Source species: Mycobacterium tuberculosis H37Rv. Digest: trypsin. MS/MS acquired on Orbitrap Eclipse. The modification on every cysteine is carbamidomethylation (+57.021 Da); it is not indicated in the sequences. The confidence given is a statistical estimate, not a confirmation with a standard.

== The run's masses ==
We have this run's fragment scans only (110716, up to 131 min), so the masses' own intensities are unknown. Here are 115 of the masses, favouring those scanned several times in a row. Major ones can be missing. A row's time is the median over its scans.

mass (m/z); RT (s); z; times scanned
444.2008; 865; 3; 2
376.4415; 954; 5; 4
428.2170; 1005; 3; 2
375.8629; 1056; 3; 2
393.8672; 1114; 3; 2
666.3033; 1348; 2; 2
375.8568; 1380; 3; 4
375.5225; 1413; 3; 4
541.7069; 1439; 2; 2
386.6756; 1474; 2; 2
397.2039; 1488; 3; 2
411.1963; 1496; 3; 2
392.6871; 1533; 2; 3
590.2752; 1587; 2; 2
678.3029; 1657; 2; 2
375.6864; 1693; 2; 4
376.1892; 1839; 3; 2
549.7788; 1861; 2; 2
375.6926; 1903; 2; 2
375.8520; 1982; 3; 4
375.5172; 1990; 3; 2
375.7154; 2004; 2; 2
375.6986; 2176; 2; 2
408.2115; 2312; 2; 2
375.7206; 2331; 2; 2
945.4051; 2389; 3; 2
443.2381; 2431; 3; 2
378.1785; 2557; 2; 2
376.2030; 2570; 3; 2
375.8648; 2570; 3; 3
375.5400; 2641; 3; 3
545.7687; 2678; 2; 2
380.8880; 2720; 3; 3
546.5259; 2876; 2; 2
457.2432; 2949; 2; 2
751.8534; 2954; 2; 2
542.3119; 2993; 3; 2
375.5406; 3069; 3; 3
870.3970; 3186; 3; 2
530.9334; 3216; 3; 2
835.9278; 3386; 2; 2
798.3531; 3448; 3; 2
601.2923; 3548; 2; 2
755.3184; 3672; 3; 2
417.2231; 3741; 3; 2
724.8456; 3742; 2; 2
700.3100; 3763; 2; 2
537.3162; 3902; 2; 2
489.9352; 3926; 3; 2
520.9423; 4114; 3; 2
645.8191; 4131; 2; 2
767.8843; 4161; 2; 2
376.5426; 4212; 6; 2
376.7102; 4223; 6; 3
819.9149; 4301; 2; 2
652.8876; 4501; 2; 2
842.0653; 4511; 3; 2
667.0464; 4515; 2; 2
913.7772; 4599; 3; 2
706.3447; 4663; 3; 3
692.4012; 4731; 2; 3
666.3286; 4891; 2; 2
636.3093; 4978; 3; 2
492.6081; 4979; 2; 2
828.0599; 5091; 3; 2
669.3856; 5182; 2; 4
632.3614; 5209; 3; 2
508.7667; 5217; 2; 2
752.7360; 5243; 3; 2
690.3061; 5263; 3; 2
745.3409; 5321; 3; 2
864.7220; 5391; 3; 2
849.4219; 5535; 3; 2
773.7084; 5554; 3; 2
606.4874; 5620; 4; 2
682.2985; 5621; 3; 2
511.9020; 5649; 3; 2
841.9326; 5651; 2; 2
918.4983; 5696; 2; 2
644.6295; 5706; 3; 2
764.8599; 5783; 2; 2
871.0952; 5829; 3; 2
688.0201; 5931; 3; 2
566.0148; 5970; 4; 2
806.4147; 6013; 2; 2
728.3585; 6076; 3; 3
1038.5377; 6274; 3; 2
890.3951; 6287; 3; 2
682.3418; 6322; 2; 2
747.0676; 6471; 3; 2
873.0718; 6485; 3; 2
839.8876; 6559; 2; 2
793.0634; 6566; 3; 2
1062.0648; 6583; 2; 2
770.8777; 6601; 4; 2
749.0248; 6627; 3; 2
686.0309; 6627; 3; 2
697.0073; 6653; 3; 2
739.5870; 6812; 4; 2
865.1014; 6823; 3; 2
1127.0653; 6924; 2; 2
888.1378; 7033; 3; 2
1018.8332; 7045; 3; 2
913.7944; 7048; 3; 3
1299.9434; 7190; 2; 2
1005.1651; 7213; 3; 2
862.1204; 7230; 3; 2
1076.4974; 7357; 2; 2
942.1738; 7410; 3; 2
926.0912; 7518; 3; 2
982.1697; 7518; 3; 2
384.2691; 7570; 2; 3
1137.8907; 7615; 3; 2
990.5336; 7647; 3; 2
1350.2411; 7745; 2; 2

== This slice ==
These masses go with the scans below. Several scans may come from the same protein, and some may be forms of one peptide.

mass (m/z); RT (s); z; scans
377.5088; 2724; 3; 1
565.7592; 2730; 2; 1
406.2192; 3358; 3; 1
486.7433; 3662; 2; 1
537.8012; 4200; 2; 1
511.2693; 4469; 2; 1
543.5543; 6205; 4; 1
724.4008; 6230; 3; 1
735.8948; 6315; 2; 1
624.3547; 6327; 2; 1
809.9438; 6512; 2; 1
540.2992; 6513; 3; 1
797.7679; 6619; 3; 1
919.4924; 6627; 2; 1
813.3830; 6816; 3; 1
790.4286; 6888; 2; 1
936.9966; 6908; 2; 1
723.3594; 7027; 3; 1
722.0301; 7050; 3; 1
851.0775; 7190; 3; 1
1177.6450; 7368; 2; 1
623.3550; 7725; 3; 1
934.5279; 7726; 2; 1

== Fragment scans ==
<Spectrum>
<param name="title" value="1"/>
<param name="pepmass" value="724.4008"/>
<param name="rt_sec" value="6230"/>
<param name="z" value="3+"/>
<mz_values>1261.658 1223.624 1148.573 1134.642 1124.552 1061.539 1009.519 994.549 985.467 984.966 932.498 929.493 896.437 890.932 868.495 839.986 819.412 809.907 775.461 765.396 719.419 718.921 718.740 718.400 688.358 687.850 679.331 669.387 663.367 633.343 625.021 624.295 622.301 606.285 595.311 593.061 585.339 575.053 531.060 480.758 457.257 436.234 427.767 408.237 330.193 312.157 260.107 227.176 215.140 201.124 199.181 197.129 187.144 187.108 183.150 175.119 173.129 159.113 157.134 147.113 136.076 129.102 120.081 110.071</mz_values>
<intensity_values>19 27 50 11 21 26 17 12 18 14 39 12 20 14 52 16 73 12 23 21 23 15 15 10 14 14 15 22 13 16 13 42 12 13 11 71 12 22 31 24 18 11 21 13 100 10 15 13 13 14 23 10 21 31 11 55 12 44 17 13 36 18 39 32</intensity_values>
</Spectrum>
Peaks accounted for: 175.119 y(1) +R | 585.339 y(5) | 427.767 y(7)(2+) +LR | 669.387 y(12)(2+) | 718.921 y(13)(2+) +V | 775.461 y(14)(2+) +L | 839.986 y(15)(2+) +E | 868.495 y(16)(2+) +G | 436.234 b(5) | 622.301 b(7) +GE | 1134.642 y(10)-NH3 | 157.134 a(2) | 408.237 a(5) | 718.400 p-H2O(3+) | 718.740 p-NH3(3+) | 110.071 imm(H) | 719.419 y(13)(2+) iso1
Top hit: ALGGHGELVSVPAELRPALER, 0.90
Source protein: Acetolactate synthase large subunit IlvG (ilvG, P9WG39)
Likely interfering peptide: SVLSELGEMEVVR (2+), giving 187.108 b(2) | 633.343 y(5) | 819.412 y(7) | 932.498 y(8) | 1061.539 y(9) | 1148.573 y(10) | 1261.658 y(11)

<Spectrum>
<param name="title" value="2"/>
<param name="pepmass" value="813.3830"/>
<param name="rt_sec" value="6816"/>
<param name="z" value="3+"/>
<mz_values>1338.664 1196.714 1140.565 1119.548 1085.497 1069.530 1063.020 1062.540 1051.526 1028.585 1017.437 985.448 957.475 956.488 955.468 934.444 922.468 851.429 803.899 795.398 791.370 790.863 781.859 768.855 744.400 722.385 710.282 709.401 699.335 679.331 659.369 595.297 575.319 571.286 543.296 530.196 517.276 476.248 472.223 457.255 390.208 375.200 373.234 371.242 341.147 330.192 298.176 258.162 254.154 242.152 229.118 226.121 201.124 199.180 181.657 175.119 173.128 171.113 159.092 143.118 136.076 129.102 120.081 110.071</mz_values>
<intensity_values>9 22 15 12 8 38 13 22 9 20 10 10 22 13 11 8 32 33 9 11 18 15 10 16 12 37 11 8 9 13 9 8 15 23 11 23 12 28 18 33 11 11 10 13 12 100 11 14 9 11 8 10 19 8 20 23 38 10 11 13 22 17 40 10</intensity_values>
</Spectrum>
Peaks accounted for: 175.119 y(1) +R | 375.200 y(3) +AE | 476.248 y(4) +T | 575.319 y(5) +V | 722.385 y(6) +F | 851.429 y(7) +E | 922.468 y(8) +A | 1069.530 y(9) +F | 1140.565 y(10) +A | 1338.664 y(12) +PT | 934.444 y(17)(2+) | 472.223 b(4) | 571.286 b(5) +V | 985.448 b(9) | 1051.526 y(9)-H2O | 258.162 a(2) | 543.296 a(5) | 530.196 PMADD internal | 120.081 imm(F) | 159.092 imm(W)
Top hit: WVEGVPMADDPTAFAEFVTAER, 0.99
Source protein: Putative S-adenosyl-L-methionine-dependent methyltransferase Rv0146 (Rv0146, P9WFJ3)

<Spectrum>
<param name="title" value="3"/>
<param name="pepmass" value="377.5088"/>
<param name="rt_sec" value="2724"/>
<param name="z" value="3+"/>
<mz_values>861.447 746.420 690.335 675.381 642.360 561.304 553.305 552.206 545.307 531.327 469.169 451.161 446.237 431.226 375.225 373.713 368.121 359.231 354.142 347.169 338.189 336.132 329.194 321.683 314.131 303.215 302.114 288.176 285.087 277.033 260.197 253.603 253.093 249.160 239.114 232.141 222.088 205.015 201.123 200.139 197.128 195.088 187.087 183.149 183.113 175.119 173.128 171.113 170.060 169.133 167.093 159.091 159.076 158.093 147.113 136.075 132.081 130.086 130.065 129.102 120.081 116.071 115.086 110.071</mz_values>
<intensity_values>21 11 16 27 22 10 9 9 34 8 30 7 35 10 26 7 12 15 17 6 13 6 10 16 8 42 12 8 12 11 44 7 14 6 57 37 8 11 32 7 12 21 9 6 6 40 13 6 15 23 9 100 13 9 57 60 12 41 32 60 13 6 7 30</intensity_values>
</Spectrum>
Peaks accounted for: 147.113 y(1) +K | 260.197 y(2) +I | 375.225 y(3) +D | 561.304 y(4) +W | 239.114 b(2) +TH | 354.142 b(3) +D | 469.169 b(4) +D | 129.102 y(1)-H2O | 130.086 y(1)-NH3 | 336.132 b(3)-H2O | 451.161 b(4)-H2O | 552.206 b(5)-H2O | 368.121 HDD internal | 110.071 imm(H) | 159.091 imm(W)
Top hit: THDDTWDIK, 0.99
Source protein: Putative S-adenosyl-L-methionine-dependent methyltransferase Rv0146 (Rv0146, P9WFJ3)

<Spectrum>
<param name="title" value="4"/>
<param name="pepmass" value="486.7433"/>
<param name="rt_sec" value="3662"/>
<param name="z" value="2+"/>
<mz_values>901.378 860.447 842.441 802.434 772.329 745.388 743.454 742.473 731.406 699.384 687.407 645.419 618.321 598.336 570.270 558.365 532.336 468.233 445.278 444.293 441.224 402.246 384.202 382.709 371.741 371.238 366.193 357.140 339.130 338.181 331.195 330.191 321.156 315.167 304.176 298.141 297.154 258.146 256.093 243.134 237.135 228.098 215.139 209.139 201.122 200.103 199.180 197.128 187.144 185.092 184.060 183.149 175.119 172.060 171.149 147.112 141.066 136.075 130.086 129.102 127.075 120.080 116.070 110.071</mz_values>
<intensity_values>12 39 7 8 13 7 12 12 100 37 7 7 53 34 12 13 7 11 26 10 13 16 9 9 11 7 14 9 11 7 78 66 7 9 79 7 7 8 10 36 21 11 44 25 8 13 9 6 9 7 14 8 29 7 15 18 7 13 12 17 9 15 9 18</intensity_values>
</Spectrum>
Peaks accounted for: 175.119 y(1) +R | 338.181 y(2) +Y | 598.336 y(4) +IF | 699.384 y(5) +T | 321.156 y(2)-NH3 | 468.233 y(3)-NH3 | 256.093 b(3)-H2O | 357.140 b(4)-H2O | 120.080 imm(F) | 136.075 imm(Y)
Top hit: DGTTIFYR, 0.90
Source protein: HTH-type transcriptional regulator KmtR (kmtR, O53838)
Likely interfering peptide: IEISELNR (2+), giving 243.134 b(2) | 402.246 y(3) | 618.321 y(5) | 731.406 y(6) | 860.447 y(7)

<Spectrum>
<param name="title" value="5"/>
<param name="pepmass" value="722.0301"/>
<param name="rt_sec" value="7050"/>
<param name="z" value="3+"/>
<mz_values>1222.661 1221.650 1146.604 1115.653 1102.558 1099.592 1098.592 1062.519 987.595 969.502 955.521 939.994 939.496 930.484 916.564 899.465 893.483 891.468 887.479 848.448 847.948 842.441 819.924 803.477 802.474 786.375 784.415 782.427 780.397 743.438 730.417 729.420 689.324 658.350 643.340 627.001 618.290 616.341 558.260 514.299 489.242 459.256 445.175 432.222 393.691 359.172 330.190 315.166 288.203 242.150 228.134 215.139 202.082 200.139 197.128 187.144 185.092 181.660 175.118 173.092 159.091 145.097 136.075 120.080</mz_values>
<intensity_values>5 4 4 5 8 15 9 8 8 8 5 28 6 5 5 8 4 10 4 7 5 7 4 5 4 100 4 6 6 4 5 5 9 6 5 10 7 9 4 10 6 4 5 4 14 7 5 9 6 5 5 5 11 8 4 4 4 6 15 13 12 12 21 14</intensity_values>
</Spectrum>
Peaks accounted for: 175.118 y(1) +R | 489.242 y(4) +AQD | 618.290 y(5) +E | 689.324 y(6) +A | 786.375 y(7) +P | 393.691 y(7)(2+) | 899.465 y(8) +L | 1062.519 y(9) +Y | 173.092 b(2) +TA | 359.172 b(3) +W | 842.441 b(8) | 955.521 b(9) +L | 1102.558 b(10) +M[+15.9949] | 145.097 a(2) | 136.075 imm(Y) | 159.091 imm(W)
Top hit: TAWLAEGLLM[+15.9949]YLPAEAQDR, 0.99
Source protein: Putative S-adenosyl-L-methionine-dependent methyltransferase Rv0146 (Rv0146, P9WFJ3)
Likely interfering peptide: TALPSMEIVSQLLHEPELR (3+), giving 288.203 y(2) | 514.299 y(4) | 643.340 y(5) | 780.397 y(6) | 893.483 y(7)

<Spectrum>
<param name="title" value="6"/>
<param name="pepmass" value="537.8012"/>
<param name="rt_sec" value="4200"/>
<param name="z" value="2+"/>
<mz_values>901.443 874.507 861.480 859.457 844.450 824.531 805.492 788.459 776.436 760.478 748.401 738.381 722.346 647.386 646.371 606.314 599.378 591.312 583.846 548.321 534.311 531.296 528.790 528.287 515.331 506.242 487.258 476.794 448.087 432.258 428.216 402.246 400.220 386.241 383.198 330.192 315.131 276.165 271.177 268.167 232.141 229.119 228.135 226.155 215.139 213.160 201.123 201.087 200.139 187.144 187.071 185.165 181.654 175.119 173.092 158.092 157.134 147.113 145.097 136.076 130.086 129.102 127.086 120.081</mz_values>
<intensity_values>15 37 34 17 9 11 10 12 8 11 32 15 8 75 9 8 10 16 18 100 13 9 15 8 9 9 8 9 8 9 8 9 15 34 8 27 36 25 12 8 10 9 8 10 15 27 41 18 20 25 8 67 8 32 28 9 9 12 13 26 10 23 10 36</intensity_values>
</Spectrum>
Peaks accounted for: 175.119 y(1) +R | 548.321 y(4) +PLY | 647.386 y(5) +V | 760.478 y(6) +I | 874.507 y(7) +N | 201.087 b(2) +AE | 315.131 b(3) +N | 428.216 b(4) +I | 158.092 y(1)-NH3 | 531.296 y(4)-NH3 | 173.092 a(2) | 400.220 a(4) | 528.790 p-H2O(2+) | 136.076 imm(Y)
Top hit: AENIVPLYR, 0.99
Source protein: Probable lipoprotein LpqZ (lpqZ, O50459)

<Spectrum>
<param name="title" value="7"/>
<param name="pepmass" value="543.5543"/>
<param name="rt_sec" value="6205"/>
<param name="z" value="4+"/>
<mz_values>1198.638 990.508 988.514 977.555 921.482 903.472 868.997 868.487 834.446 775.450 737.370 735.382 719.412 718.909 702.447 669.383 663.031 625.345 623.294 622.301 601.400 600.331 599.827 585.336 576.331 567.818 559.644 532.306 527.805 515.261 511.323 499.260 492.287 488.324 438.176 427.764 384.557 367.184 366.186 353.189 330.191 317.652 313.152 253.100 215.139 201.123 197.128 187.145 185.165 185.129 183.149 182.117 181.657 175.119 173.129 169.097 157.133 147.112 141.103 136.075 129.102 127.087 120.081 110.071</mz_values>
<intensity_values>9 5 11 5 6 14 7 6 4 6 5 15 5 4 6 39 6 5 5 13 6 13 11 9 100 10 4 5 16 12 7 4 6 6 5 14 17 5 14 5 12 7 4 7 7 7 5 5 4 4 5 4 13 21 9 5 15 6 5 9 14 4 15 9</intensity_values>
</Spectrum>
Same neutral mass as scan 1, in a different charge state and at about the same time. Shared peaks include that scan's b(7), y(1), y(5), y(7)(2+), y(12)(2+), y(13)(2+), y(14)(2+) and y(16)(2+).
Peaks accounted for: 175.119 y(1) +R | 585.336 y(5) | 427.764 y(7)(2+) +LR | 492.287 y(8)(2+) +E | 527.805 y(9)(2+) +A | 576.331 y(10)(2+) +P | 384.557 y(10)(3+) | 669.383 y(12)(2+) +SV | 718.909 y(13)(2+) +V | 775.450 y(14)(2+) +L | 868.487 y(16)(2+) +GE | 663.031 y(19)(3+) +GGH | 185.129 b(2) +AL | 622.301 b(7) | 735.382 b(8) +L | 834.446 b(9) +V | 921.482 b(10) +S | 567.818 y(10)-NH3(2+) | 903.472 b(10)-H2O | 157.133 a(2) | 141.103 PA-CO internal | 169.097 PA internal | 197.128 VP internal | 110.071 imm(H) | 719.412 y(13)(2+) iso1
Top hit: ALGGHGELVSVPAELRPALER, 0.99
Source protein: Acetolactate synthase large subunit IlvG (ilvG, P9WG39)

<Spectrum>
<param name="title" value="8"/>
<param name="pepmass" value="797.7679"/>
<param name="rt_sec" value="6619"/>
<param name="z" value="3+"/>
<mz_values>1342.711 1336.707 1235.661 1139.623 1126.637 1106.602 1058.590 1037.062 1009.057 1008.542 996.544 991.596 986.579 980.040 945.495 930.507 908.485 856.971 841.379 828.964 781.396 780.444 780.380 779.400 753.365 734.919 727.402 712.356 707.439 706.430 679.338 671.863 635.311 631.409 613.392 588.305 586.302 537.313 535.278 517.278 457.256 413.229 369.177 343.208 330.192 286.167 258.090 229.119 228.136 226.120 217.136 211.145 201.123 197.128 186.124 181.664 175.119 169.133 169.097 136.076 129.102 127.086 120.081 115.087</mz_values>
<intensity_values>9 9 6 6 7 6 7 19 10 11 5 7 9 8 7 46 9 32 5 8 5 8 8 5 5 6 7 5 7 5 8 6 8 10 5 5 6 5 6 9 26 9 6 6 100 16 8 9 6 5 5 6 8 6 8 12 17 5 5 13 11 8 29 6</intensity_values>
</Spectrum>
Peaks accounted for: 175.119 y(1) +R | 343.208 y(3) +PA | 286.167 y(5)(2+) +VE | 856.971 y(16)(2+) | 930.507 y(17)(2+) +F | 980.040 y(18)(2+) +V | 1008.542 y(19)(2+) +G | 1037.062 y(20)(2+) +G | 120.081 imm(F)
Top hit: LGFGGVFGSTTQLIVADRVEPAR via the M+1 peak, 0.90
Source protein: Acetolactate synthase large subunit IlvG (ilvG, P9WG39)

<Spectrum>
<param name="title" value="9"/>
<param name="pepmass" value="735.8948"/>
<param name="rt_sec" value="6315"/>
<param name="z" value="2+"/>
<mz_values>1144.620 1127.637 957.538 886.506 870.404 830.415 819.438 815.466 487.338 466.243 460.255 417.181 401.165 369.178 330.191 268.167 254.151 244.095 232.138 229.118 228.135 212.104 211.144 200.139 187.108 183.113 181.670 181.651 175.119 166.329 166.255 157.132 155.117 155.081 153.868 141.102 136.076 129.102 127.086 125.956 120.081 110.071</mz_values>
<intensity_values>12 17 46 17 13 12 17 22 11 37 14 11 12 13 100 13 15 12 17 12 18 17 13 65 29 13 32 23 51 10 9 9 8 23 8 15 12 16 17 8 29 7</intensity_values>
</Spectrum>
Peaks accounted for: 175.119 y(1) +R | 232.138 y(2) +G | 460.255 y(4) +ID | 815.466 y(7) +LEL | 886.506 y(8) +A | 957.538 y(9) +A | 1127.637 y(11) +GI | 401.165 b(4) | 187.108 a(2)
Top hit: DVEGIAALELIDGR, 0.99
Source protein: Possible oxidoreductase (Rv0161, O07406)

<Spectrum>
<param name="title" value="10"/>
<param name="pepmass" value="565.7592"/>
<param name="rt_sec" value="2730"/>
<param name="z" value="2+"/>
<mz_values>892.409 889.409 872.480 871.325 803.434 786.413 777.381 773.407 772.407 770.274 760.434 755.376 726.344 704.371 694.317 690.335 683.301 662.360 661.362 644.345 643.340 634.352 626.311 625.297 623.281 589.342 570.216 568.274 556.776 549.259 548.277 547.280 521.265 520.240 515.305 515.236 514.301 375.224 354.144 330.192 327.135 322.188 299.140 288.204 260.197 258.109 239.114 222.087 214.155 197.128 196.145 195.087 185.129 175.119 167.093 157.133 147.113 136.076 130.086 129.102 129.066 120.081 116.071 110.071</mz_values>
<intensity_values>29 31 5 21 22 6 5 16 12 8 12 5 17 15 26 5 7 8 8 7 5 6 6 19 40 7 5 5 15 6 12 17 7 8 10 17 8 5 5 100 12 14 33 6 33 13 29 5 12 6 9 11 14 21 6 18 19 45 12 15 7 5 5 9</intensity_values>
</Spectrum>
Same neutral mass as scan 3, at another charge and at about the same time. The peaks in common include scan 3's b(2), b(3), y(1), y(2) and y(3).
Peaks accounted for: 147.113 y(1) +K | 260.197 y(2) +I | 375.224 y(3) +D | 777.381 y(6) +DTW | 892.409 y(7) +D | 515.236 y(8)(2+) +H | 239.114 b(2) +TH | 354.144 b(3) +D | 570.216 b(5) +DT | 871.325 b(7) +WD | 129.102 y(1)-H2O | 130.086 y(1)-NH3 | 644.345 y(5)-H2O | 110.071 imm(H)
Top hit: THDDTWDIK, 0.99
Source protein: Putative S-adenosyl-L-methionine-dependent methyltransferase Rv0146 (Rv0146, P9WFJ3)

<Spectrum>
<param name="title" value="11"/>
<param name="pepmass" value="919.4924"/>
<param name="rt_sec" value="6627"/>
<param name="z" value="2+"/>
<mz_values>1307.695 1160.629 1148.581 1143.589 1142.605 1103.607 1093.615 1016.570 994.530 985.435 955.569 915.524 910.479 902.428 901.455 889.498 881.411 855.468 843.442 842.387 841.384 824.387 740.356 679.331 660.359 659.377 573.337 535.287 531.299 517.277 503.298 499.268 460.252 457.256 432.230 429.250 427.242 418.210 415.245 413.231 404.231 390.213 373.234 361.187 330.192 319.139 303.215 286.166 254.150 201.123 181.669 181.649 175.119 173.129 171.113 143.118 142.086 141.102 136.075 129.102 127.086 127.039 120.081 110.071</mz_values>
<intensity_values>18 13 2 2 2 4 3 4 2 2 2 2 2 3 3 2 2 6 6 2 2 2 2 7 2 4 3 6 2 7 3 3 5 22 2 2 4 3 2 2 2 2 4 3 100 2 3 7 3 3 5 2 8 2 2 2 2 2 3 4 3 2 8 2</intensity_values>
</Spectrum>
Peaks accounted for: 175.119 y(1) +R | 361.187 y(3) +AD | 460.252 y(4) +V | 573.337 y(5) +I | 915.524 y(8) +TQL | 1016.570 y(9) +T | 1103.607 y(10) +S | 1160.629 y(11) +G | 1307.695 y(12) +F | 171.113 b(2) +LG | 432.230 b(5) +FGG | 531.299 b(6) +V | 1142.605 y(11)-H2O | 1143.589 y(11)-NH3 | 660.359 b(7)-H2O | 143.118 a(2) | 404.231 a(5) | 503.298 a(6) | 910.479 p-H2O(2+) | 319.139 GFGG internal | 120.081 imm(F)
Top hit: LGFGGVFGSTTQLIVADR, 0.99
Source protein: Acetolactate synthase large subunit IlvG (ilvG, P9WG39)

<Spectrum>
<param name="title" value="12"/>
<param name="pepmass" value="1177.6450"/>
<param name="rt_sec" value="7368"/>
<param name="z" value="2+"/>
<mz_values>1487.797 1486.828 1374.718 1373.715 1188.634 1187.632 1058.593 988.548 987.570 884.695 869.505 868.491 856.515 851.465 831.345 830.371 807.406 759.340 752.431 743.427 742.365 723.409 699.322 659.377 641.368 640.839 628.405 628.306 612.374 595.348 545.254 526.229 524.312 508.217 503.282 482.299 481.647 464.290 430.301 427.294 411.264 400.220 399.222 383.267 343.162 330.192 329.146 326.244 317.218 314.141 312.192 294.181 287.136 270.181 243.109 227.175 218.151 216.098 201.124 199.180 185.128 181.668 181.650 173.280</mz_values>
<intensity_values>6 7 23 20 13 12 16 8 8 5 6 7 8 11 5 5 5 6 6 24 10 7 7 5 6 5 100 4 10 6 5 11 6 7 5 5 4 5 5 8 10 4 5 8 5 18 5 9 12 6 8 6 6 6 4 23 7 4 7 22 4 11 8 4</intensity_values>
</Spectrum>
Peaks accounted for: 218.151 y(2) +AK | 317.218 y(3) +V | 430.301 y(4) +L | 628.405 y(6) +PT | 743.427 y(7) +D | 856.515 y(8) +L | 1058.593 y(10) +AM | 1187.632 y(11) +E | 1373.715 y(12) +W | 227.175 b(2) +LL | 326.244 b(3) +V | 427.294 b(4) +T | 612.374 b(6) +NA | 868.491 b(10) | 201.124 y(2)-NH3 | 524.312 b(5)-NH3 | 595.348 b(6)-NH3 | 723.409 b(8)-NH3 | 851.465 b(10)-NH3 | 199.180 a(2) | 185.128 AI internal | 216.098 TN internal | 243.109 NAG internal | 287.136 TNA internal | 294.181 PTL-H2O internal | 312.192 PTL internal | 411.264 PTLV internal | 482.299 PTLVA internal | 1188.634 y(11) iso1 | 1374.718 y(12) iso1
Top hit: LLVTNAGAGAIWEAMLDPTLVAK, 0.99
Source protein: Putative S-adenosyl-L-methionine-dependent methyltransferase Rv0146 (Rv0146, P9WFJ3)

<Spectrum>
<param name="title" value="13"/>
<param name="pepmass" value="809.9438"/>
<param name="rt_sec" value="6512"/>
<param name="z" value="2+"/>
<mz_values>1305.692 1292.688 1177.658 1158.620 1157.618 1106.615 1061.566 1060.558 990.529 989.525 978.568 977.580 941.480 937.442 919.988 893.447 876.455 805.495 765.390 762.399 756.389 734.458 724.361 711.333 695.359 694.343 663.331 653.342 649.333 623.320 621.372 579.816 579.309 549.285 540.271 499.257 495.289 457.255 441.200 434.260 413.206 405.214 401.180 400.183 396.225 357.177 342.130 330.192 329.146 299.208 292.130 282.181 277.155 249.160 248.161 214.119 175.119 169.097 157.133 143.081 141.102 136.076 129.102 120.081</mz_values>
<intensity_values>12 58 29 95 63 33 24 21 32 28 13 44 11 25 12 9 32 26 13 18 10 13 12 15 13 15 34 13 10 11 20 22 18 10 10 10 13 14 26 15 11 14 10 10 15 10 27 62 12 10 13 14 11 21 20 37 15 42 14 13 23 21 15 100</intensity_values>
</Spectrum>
Peaks accounted for: 175.119 y(1) +R | 621.372 y(5) | 734.458 y(6) +I | 805.495 y(7) +A | 977.580 y(9) +TA | 1106.615 y(10) +E | 1177.658 y(11) +A | 1292.688 y(12) +D | 143.081 b(2) +AA | 214.119 b(3) +A | 136.076 imm(Y)
Top hit: AAAIDAETAAIVAYLR, 0.99
Source protein: Putative S-adenosyl-L-methionine-dependent methyltransferase Rv0146 (Rv0146, P9WFJ3)
Likely interfering peptide: LYQFAAAGDLAFPAINVNDSVTK (3+), giving 248.161 y(2) | 277.155 b(2) | 405.214 b(3) | 434.260 y(4) | 549.285 y(5) | 623.320 b(5) | 663.331 y(6) | 762.399 y(7) | 765.390 b(7) | 937.442 b(9) | 989.525 y(9) | 1060.558 y(10) | 1157.618 y(11)

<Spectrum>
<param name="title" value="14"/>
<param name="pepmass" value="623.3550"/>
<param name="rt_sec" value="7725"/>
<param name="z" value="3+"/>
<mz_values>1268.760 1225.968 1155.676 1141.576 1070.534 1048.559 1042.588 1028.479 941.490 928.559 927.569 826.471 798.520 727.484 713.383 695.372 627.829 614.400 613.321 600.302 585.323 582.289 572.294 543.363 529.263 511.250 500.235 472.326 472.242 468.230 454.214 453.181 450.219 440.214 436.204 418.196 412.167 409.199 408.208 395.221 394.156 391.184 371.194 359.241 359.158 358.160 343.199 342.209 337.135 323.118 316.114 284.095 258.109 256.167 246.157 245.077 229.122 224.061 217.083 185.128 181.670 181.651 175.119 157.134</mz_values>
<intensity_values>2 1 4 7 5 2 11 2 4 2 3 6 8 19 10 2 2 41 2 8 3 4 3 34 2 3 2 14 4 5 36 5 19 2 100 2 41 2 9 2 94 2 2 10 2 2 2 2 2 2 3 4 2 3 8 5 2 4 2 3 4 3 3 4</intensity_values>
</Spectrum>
Peaks accounted for: 175.119 y(1) +R | 246.157 y(2) +A | 359.241 y(3) +L | 472.326 y(4) +L | 543.363 y(5) +A | 614.400 y(6) +A | 727.484 y(7) +L | 798.520 y(8) +A | 927.569 y(9) +E | 1042.588 y(10) +D | 1155.676 y(11) +I | 1268.760 y(12) +L | 343.199 b(4) | 529.263 b(6) +DA | 600.302 b(7) +A | 713.383 b(8) +L | 826.471 b(9) +I | 941.490 b(10) +D | 1070.534 b(11) +E | 1141.576 b(12) +A | 440.214 b(5)-H2O | 511.250 b(6)-H2O | 582.289 b(7)-H2O | 695.372 b(8)-H2O | 256.167 AAL internal | 258.109 DAA internal | 316.114 DEA internal | 358.160 IDE internal | 359.158 TDAA internal | 371.194 DAAL internal
Top hit: AGITDAALIDEALAALLAR, 0.99
Source protein: Antitoxin MazE5 (mazE5, P9WJ89)

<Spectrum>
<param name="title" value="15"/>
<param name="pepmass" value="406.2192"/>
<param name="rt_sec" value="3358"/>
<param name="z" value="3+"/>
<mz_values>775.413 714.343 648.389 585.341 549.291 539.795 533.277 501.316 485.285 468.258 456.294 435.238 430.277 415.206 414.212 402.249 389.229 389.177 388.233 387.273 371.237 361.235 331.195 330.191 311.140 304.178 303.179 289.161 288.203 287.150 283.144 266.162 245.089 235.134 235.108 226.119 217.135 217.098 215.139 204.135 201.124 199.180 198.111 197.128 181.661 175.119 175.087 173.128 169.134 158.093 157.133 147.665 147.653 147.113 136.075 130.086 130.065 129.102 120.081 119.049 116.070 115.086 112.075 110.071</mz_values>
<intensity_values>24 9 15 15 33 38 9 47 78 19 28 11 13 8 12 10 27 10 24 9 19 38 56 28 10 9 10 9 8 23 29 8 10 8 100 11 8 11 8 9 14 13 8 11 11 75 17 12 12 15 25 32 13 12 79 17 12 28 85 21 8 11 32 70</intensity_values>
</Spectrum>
Peaks accounted for: no ion series assigned
Top hit: no peptide assigned

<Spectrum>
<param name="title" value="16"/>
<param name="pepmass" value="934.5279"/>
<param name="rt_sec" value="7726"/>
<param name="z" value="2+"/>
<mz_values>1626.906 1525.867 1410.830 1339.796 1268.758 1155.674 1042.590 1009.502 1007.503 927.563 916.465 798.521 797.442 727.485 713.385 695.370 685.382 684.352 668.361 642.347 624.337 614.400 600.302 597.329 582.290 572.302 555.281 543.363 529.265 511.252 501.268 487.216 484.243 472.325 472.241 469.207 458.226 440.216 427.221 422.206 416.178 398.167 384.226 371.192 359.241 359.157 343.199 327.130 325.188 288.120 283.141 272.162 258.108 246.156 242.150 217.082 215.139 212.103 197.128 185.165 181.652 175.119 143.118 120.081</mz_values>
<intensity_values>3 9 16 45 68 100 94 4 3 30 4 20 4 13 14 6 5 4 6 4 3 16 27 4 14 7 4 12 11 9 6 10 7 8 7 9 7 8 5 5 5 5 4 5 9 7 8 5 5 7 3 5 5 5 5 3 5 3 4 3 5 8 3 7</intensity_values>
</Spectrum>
The same neutral mass as scan 14, in a different charge state and at about the same time. The peaks in common include that scan's y(5), y(6), y(7), y(8), y(9), y(10), y(11) and y(12).
Peaks accounted for: 175.119 y(1) +R | 246.156 y(2) +A | 359.241 y(3) +L | 472.325 y(4) +L | 543.363 y(5) +A | 614.400 y(6) +A | 727.485 y(7) +L | 798.521 y(8) +A | 927.563 y(9) +E | 1042.590 y(10) +D | 1155.674 y(11) +I | 1268.758 y(12) +L | 1339.796 y(13) +A | 1410.830 y(14) +A | 1525.867 y(15) +D | 1626.906 y(16) +T | 242.150 b(3) +AGI | 343.199 b(4) +T | 458.226 b(5) +D | 529.265 b(6) +A | 600.302 b(7) +A | 713.385 b(8) +L | 325.188 b(4)-H2O | 440.216 b(5)-H2O | 511.252 b(6)-H2O | 582.290 b(7)-H2O | 695.370 b(8)-H2O | 501.268 a(6) | 572.302 a(7) | 197.128 IT-H2O internal | 215.139 IT internal | 217.082 TD internal | 258.108 DAA internal | 272.162 GIT internal | 288.120 TDA internal | 359.157 TDAA internal | 371.192 DAAL internal
Top hit: AGITDAALIDEALAALLAR, 0.99
Source protein: Antitoxin MazE5 (mazE5, P9WJ89)

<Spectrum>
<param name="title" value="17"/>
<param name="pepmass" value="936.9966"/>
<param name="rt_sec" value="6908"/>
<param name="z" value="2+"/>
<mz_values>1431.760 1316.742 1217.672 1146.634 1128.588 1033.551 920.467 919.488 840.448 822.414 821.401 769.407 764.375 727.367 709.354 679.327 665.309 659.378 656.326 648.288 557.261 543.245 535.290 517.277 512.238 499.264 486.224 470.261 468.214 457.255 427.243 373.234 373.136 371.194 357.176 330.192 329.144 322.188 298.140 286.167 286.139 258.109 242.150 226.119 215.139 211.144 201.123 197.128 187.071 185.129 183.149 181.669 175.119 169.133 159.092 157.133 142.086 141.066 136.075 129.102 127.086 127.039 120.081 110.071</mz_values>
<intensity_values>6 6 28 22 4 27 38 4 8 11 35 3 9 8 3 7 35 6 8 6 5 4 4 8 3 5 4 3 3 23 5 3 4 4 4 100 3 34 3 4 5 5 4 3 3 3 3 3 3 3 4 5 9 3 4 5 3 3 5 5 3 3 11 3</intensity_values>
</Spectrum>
Peaks accounted for: 175.119 y(1) +R | 322.188 y(2) +F | 665.309 y(5) +PMD | 764.375 y(6) +V | 821.401 y(7) +G | 920.467 y(8) +V | 1033.551 y(9) +I | 517.277 y(9)(2+) | 1146.634 y(10) +L | 1217.672 y(11) +A | 1316.742 y(12) +V | 1431.760 y(13) +D | 185.129 b(2) +AL | 242.150 b(3) +G | 371.194 b(4) +E | 557.261 b(6) +AD | 656.326 b(7) +V | 727.367 b(8) +A | 840.448 b(9) +L | 648.288 y(5)-NH3 | 709.354 b(8)-H2O | 157.133 a(2) | 169.133 VP-CO internal | 187.071 GE internal | 197.128 VP internal | 258.109 GEA internal | 286.139 ADV internal | 357.176 ADVA internal | 373.136 GEAD internal | 120.081 imm(F)
Top hit: ALGEADVALIVGVPMDFR, 0.99
Source protein: Acetolactate synthase large subunit IlvG (ilvG, P9WG39)

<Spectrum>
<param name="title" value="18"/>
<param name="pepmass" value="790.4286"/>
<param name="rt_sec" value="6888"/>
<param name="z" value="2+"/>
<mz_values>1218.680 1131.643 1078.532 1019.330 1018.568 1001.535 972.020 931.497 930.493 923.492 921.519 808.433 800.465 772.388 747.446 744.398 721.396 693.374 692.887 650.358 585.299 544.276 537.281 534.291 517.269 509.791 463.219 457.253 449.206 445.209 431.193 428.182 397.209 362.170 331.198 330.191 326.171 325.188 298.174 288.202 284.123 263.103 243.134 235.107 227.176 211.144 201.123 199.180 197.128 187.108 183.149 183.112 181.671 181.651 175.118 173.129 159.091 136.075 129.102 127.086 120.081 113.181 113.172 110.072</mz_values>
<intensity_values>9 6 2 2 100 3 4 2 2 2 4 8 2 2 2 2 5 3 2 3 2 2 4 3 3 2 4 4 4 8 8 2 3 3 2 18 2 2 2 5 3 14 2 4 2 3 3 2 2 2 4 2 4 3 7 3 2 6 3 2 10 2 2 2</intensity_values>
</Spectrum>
Peaks accounted for: 175.118 y(1) +R | 537.281 y(5) | 650.358 y(6) +I | 721.396 y(7) +A | 808.433 y(8) +S | 921.519 y(9) +L | 1018.568 y(10) +P | 509.791 y(10)(2+) | 1131.643 y(11) +L | 1218.680 y(12) +S | 263.103 b(2) +FD | 362.170 b(3) +V | 449.206 b(4) +S | 930.493 b(9) | 1001.535 y(10)-NH3 | 431.193 b(4)-H2O | 544.276 b(5)-H2O | 235.107 a(2) | 173.129 SL-CO internal | 183.112 SL-H2O internal | 183.149 LP-CO internal | 187.108 VS internal | 201.123 SL internal | 211.144 LP internal | 298.174 SLP internal | 120.081 imm(F) | 931.497 b(9) iso1
Top hit: FDVSLPLSAISGFAR, 0.99
Source protein: Possible oxidoreductase (Rv0161, O07406)

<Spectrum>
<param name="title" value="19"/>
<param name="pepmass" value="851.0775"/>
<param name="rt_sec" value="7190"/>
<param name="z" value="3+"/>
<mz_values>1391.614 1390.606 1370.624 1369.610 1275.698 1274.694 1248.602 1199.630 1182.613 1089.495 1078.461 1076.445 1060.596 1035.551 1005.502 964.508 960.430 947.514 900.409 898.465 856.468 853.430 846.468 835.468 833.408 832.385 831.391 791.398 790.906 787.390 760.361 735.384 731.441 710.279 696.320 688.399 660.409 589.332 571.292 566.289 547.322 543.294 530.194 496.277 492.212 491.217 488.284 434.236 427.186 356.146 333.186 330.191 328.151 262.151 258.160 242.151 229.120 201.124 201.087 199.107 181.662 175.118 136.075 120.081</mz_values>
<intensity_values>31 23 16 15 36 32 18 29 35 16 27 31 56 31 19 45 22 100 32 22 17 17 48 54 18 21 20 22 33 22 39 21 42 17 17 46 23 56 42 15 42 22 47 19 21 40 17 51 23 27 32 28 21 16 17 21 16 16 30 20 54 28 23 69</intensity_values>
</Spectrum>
Against scan 2, the neutral mass is about 113.08 Da heavier. Shared peaks include scan 2's b(5). Shifted by that mass: that scan's y(3) to 488.284 (y(4) here), y(4) to 589.332 (y(5) here), y(5) to 688.399 (y(6) here), y(6) to 835.468 (y(7) here), y(7) to 964.508 (y(8) here).
Peaks accounted for: 488.284 y(4) | 589.332 y(5) +T | 688.399 y(6) +V | 835.468 y(7) +F | 964.508 y(8) +E | 1035.551 y(9) +A | 1182.613 y(10) +F | 571.292 b(5) | 1369.610 b(13) | 258.160 a(2) | 543.294 a(5) | 530.194 PMADD internal | 120.081 imm(F) | 1370.624 b(13) iso1
Top hit: WVEGVPMADDPTAFAEFVTAERL, 0.90
Source protein: Putative S-adenosyl-L-methionine-dependent methyltransferase Rv0146 (Rv0146, P9WFJ3)

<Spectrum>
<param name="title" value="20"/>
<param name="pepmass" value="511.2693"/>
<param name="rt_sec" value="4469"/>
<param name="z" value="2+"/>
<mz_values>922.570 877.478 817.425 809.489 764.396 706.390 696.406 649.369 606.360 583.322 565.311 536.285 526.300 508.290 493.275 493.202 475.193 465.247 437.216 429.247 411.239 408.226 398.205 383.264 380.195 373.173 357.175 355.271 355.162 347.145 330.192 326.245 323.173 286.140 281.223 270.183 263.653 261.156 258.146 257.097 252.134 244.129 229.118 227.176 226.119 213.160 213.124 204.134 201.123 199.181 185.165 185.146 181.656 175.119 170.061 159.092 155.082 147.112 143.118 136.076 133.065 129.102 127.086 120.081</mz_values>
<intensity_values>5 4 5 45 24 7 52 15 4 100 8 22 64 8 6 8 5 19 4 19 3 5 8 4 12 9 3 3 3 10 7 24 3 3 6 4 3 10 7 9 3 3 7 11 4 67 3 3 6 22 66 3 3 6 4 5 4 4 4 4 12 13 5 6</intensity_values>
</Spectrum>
Peaks accounted for: 147.112 y(1) +K | 261.156 y(2) +N | 408.226 y(3) +F | 465.247 y(4) +G | 536.285 y(5) +A | 649.369 y(6) +L | 764.396 y(7) +D | 877.478 y(8) +L | 258.146 b(3) +SGL | 373.173 b(4) +D | 129.102 y(1)-H2O | 244.129 y(2)-NH3 | 355.162 b(4)-H2O | 120.081 imm(F)
Top hit: SGLDLAGFNK, 0.99
Source protein: Antitoxin VapB33 (vapB33, O50456)
Likely interfering peptide: VLLLGPPGAGK (2+), giving 204.134 y(2) | 213.160 b(2) | 326.245 b(3) | 429.247 y(5) | 526.300 y(6) | 583.322 y(7) | 696.406 y(8) | 809.489 y(9) | 922.570 y(10)

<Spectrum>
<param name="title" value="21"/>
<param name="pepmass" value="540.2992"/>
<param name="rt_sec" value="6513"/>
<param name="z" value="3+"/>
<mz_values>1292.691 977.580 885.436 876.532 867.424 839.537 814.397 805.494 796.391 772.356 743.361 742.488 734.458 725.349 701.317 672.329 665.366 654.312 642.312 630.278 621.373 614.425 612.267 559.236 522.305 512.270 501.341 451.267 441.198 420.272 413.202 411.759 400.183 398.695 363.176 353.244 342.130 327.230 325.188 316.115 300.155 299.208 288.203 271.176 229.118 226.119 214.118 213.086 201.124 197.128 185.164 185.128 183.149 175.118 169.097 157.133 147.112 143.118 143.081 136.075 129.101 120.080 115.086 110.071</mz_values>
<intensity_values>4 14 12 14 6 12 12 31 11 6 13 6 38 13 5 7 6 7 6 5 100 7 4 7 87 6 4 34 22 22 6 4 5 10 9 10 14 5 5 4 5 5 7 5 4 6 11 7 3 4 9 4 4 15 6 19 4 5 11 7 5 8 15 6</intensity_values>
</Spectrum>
Same neutral mass as scan 13, at another charge and at about the same time. Shared peaks include scan 13's b(2), b(3), y(1), y(5), y(6), y(7), y(9) and y(12).
Peaks accounted for: 175.118 y(1) +R | 288.203 y(2) +L | 451.267 y(3) +Y | 522.305 y(4) +A | 621.373 y(5) +V | 734.458 y(6) +I | 805.494 y(7) +A | 876.532 y(8) +A | 977.580 y(9) +T | 1292.691 y(12) +DAE | 143.081 b(2) +AA | 214.118 b(3) +A | 642.312 b(7) | 743.361 b(8) +T | 814.397 b(9) +A | 885.436 b(10) +A | 271.176 y(2)-NH3 | 725.349 b(8)-H2O | 796.391 b(9)-H2O | 867.424 b(10)-H2O | 115.086 a(2) | 157.133 AI-CO internal | 185.128 AI internal | 201.124 ID-CO internal | 229.118 ID internal | 300.155 AID internal | 316.115 DAE internal | 136.075 imm(Y)
Top hit: AAAIDAETAAIVAYLR, 0.99
Source protein: Putative S-adenosyl-L-methionine-dependent methyltransferase Rv0146 (Rv0146, P9WFJ3)
Likely interfering peptide: LPNISASVPQLVAAIK (3+), giving 147.112 y(1) | 325.188 b(3) | 501.341 y(5) | 614.425 y(6) | 742.488 y(7) | 839.537 y(8)

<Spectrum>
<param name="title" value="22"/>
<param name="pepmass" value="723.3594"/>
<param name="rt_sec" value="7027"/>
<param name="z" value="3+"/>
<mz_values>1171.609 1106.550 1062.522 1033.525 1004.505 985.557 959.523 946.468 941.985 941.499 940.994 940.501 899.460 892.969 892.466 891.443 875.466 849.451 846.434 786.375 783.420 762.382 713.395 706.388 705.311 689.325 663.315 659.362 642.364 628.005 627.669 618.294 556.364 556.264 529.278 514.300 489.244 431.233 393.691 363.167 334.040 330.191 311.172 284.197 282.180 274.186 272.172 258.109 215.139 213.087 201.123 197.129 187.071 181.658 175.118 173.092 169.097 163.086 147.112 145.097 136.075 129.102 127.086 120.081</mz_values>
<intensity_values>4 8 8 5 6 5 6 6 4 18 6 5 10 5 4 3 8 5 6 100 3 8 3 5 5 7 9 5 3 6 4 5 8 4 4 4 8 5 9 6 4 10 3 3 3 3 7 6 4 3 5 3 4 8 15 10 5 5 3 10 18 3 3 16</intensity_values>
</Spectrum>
Against scan 5, this peptide measures about 3.99 Da heavier. Recurring here: scan 5's y(1), y(4), y(5), y(6), y(7), y(7)(2+), y(8) and y(9). Shifted by that mass: scan 5's b(3) to 363.167, b(8) to 846.434, b(9) to 959.523, b(10) to 1106.550.
Peaks accounted for: 175.118 y(1) +R | 489.244 y(4) +AQD | 618.294 y(5) +E | 689.325 y(6) +A | 786.375 y(7) +P | 393.691 y(7)(2+) | 899.460 y(8) +L | 1062.522 y(9) +Y | 173.092 b(2) +TA | 363.167 b(3) +W[+3.9949] | 846.434 b(8) | 959.523 b(9) +L | 1106.550 b(10) +M[+15.9949] | 529.278 b(5)-H2O | 941.499 b(9)-H2O | 145.097 a(2) | 169.097 PA internal | 187.071 EG internal | 258.109 AEG internal | 282.180 LPA internal | 284.197 GLL internal | 431.233 GLLM[+15.9949] internal | 136.075 imm(Y)
Top hit: TAW[+3.9949]LAEGLLM[+15.9949]YLPAEAQDR, 0.90
Source protein: Putative S-adenosyl-L-methionine-dependent methyltransferase Rv0146 (Rv0146, P9WFJ3)

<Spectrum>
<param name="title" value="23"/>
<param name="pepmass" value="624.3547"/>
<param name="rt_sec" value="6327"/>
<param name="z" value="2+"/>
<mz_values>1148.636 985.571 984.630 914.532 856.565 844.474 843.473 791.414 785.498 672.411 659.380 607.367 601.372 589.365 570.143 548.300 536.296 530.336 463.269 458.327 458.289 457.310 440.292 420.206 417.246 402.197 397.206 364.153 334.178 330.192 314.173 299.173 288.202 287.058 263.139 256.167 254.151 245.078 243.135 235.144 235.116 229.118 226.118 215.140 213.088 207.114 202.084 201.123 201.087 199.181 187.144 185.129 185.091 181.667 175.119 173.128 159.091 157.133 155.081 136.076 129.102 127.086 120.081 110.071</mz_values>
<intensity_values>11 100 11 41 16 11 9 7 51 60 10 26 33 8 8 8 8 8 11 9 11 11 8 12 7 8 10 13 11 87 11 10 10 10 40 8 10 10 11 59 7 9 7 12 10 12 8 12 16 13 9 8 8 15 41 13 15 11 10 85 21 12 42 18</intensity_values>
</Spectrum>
Peaks accounted for: 175.119 y(1) +R | 417.246 y(3) +LE | 530.336 y(4) +L | 601.372 y(5) +A | 672.411 y(6) +A | 785.498 y(7) +L | 914.532 y(8) +E | 985.571 y(9) +A | 1148.636 y(10) +Y | 263.139 b(2) +VY | 334.178 b(3) +A | 235.144 a(2) | 157.133 LA-CO internal | 185.129 LA internal | 201.087 AE internal | 215.140 EL-CO internal | 243.135 EL internal | 256.167 LAA internal | 314.173 AEL internal | 364.153 YAE internal | 136.076 imm(Y)
Top hit: VYAELAALLER, 0.99
Source protein: Acetolactate synthase large subunit IlvG (ilvG, P9WG39)

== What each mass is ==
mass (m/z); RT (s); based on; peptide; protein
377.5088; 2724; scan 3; THDDTWDIK; Rv0146
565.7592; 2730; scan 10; THDDTWDIK; Rv0146
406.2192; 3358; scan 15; unknown; -
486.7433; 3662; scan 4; DGTTIFYR; kmtR
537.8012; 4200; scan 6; AENIVPLYR; lpqZ
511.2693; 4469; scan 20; SGLDLAGFNK; vapB33
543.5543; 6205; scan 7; ALGGHGELVSVPAELRPALER; ilvG
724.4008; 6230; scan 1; ALGGHGELVSVPAELRPALER; ilvG
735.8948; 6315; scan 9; DVEGIAALELIDGR; Possible oxidoreductase (O07406)
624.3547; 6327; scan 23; VYAELAALLER; ilvG
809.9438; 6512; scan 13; AAAIDAETAAIVAYLR; Rv0146
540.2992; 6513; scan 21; AAAIDAETAAIVAYLR; Rv0146
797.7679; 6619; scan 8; LGFGGVFGSTTQLIVADRVEPAR via the M+1 peak; ilvG
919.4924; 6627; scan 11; LGFGGVFGSTTQLIVADR; ilvG
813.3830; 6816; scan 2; WVEGVPMADDPTAFAEFVTAER; Rv0146
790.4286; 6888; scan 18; FDVSLPLSAISGFAR; Possible oxidoreductase (O07406)
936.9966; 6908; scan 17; ALGEADVALIVGVPMDFR; ilvG
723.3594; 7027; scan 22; TAW[+3.9949]LAEGLLM[+15.9949]YLPAEAQDR; Rv0146
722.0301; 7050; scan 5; TAWLAEGLLM[+15.9949]YLPAEAQDR; Rv0146
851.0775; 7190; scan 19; WVEGVPMADDPTAFAEFVTAERL; Rv0146
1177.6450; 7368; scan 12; LLVTNAGAGAIWEAMLDPTLVAK; Rv0146
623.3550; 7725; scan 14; AGITDAALIDEALAALLAR; mazE5
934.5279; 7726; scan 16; AGITDAALIDEALAALLAR; mazE5

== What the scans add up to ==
- Scans 1, 7, 8, 11, 17 and 23: 5 peptides of Acetolactate synthase large subunit IlvG (ilvG, P9WG39). These scans cover residues 265-305, 368-378 and 500-520 of its 547 residues.
- Scans 2, 3, 5, 10, 12, 13, 19, 21 and 22: 6 peptides of Putative S-adenosyl-L-methionine-dependent methyltransferase Rv0146 (Rv0146, P9WFJ3). These scans cover residues 3-11, 43-81, 181-199 and 288-310 of its 310 residues.
- Scans 9 and 18: 2 peptides of Possible oxidoreductase (Rv0161, O07406). These scans cover residues 237-250 and 330-344 of its 449 residues.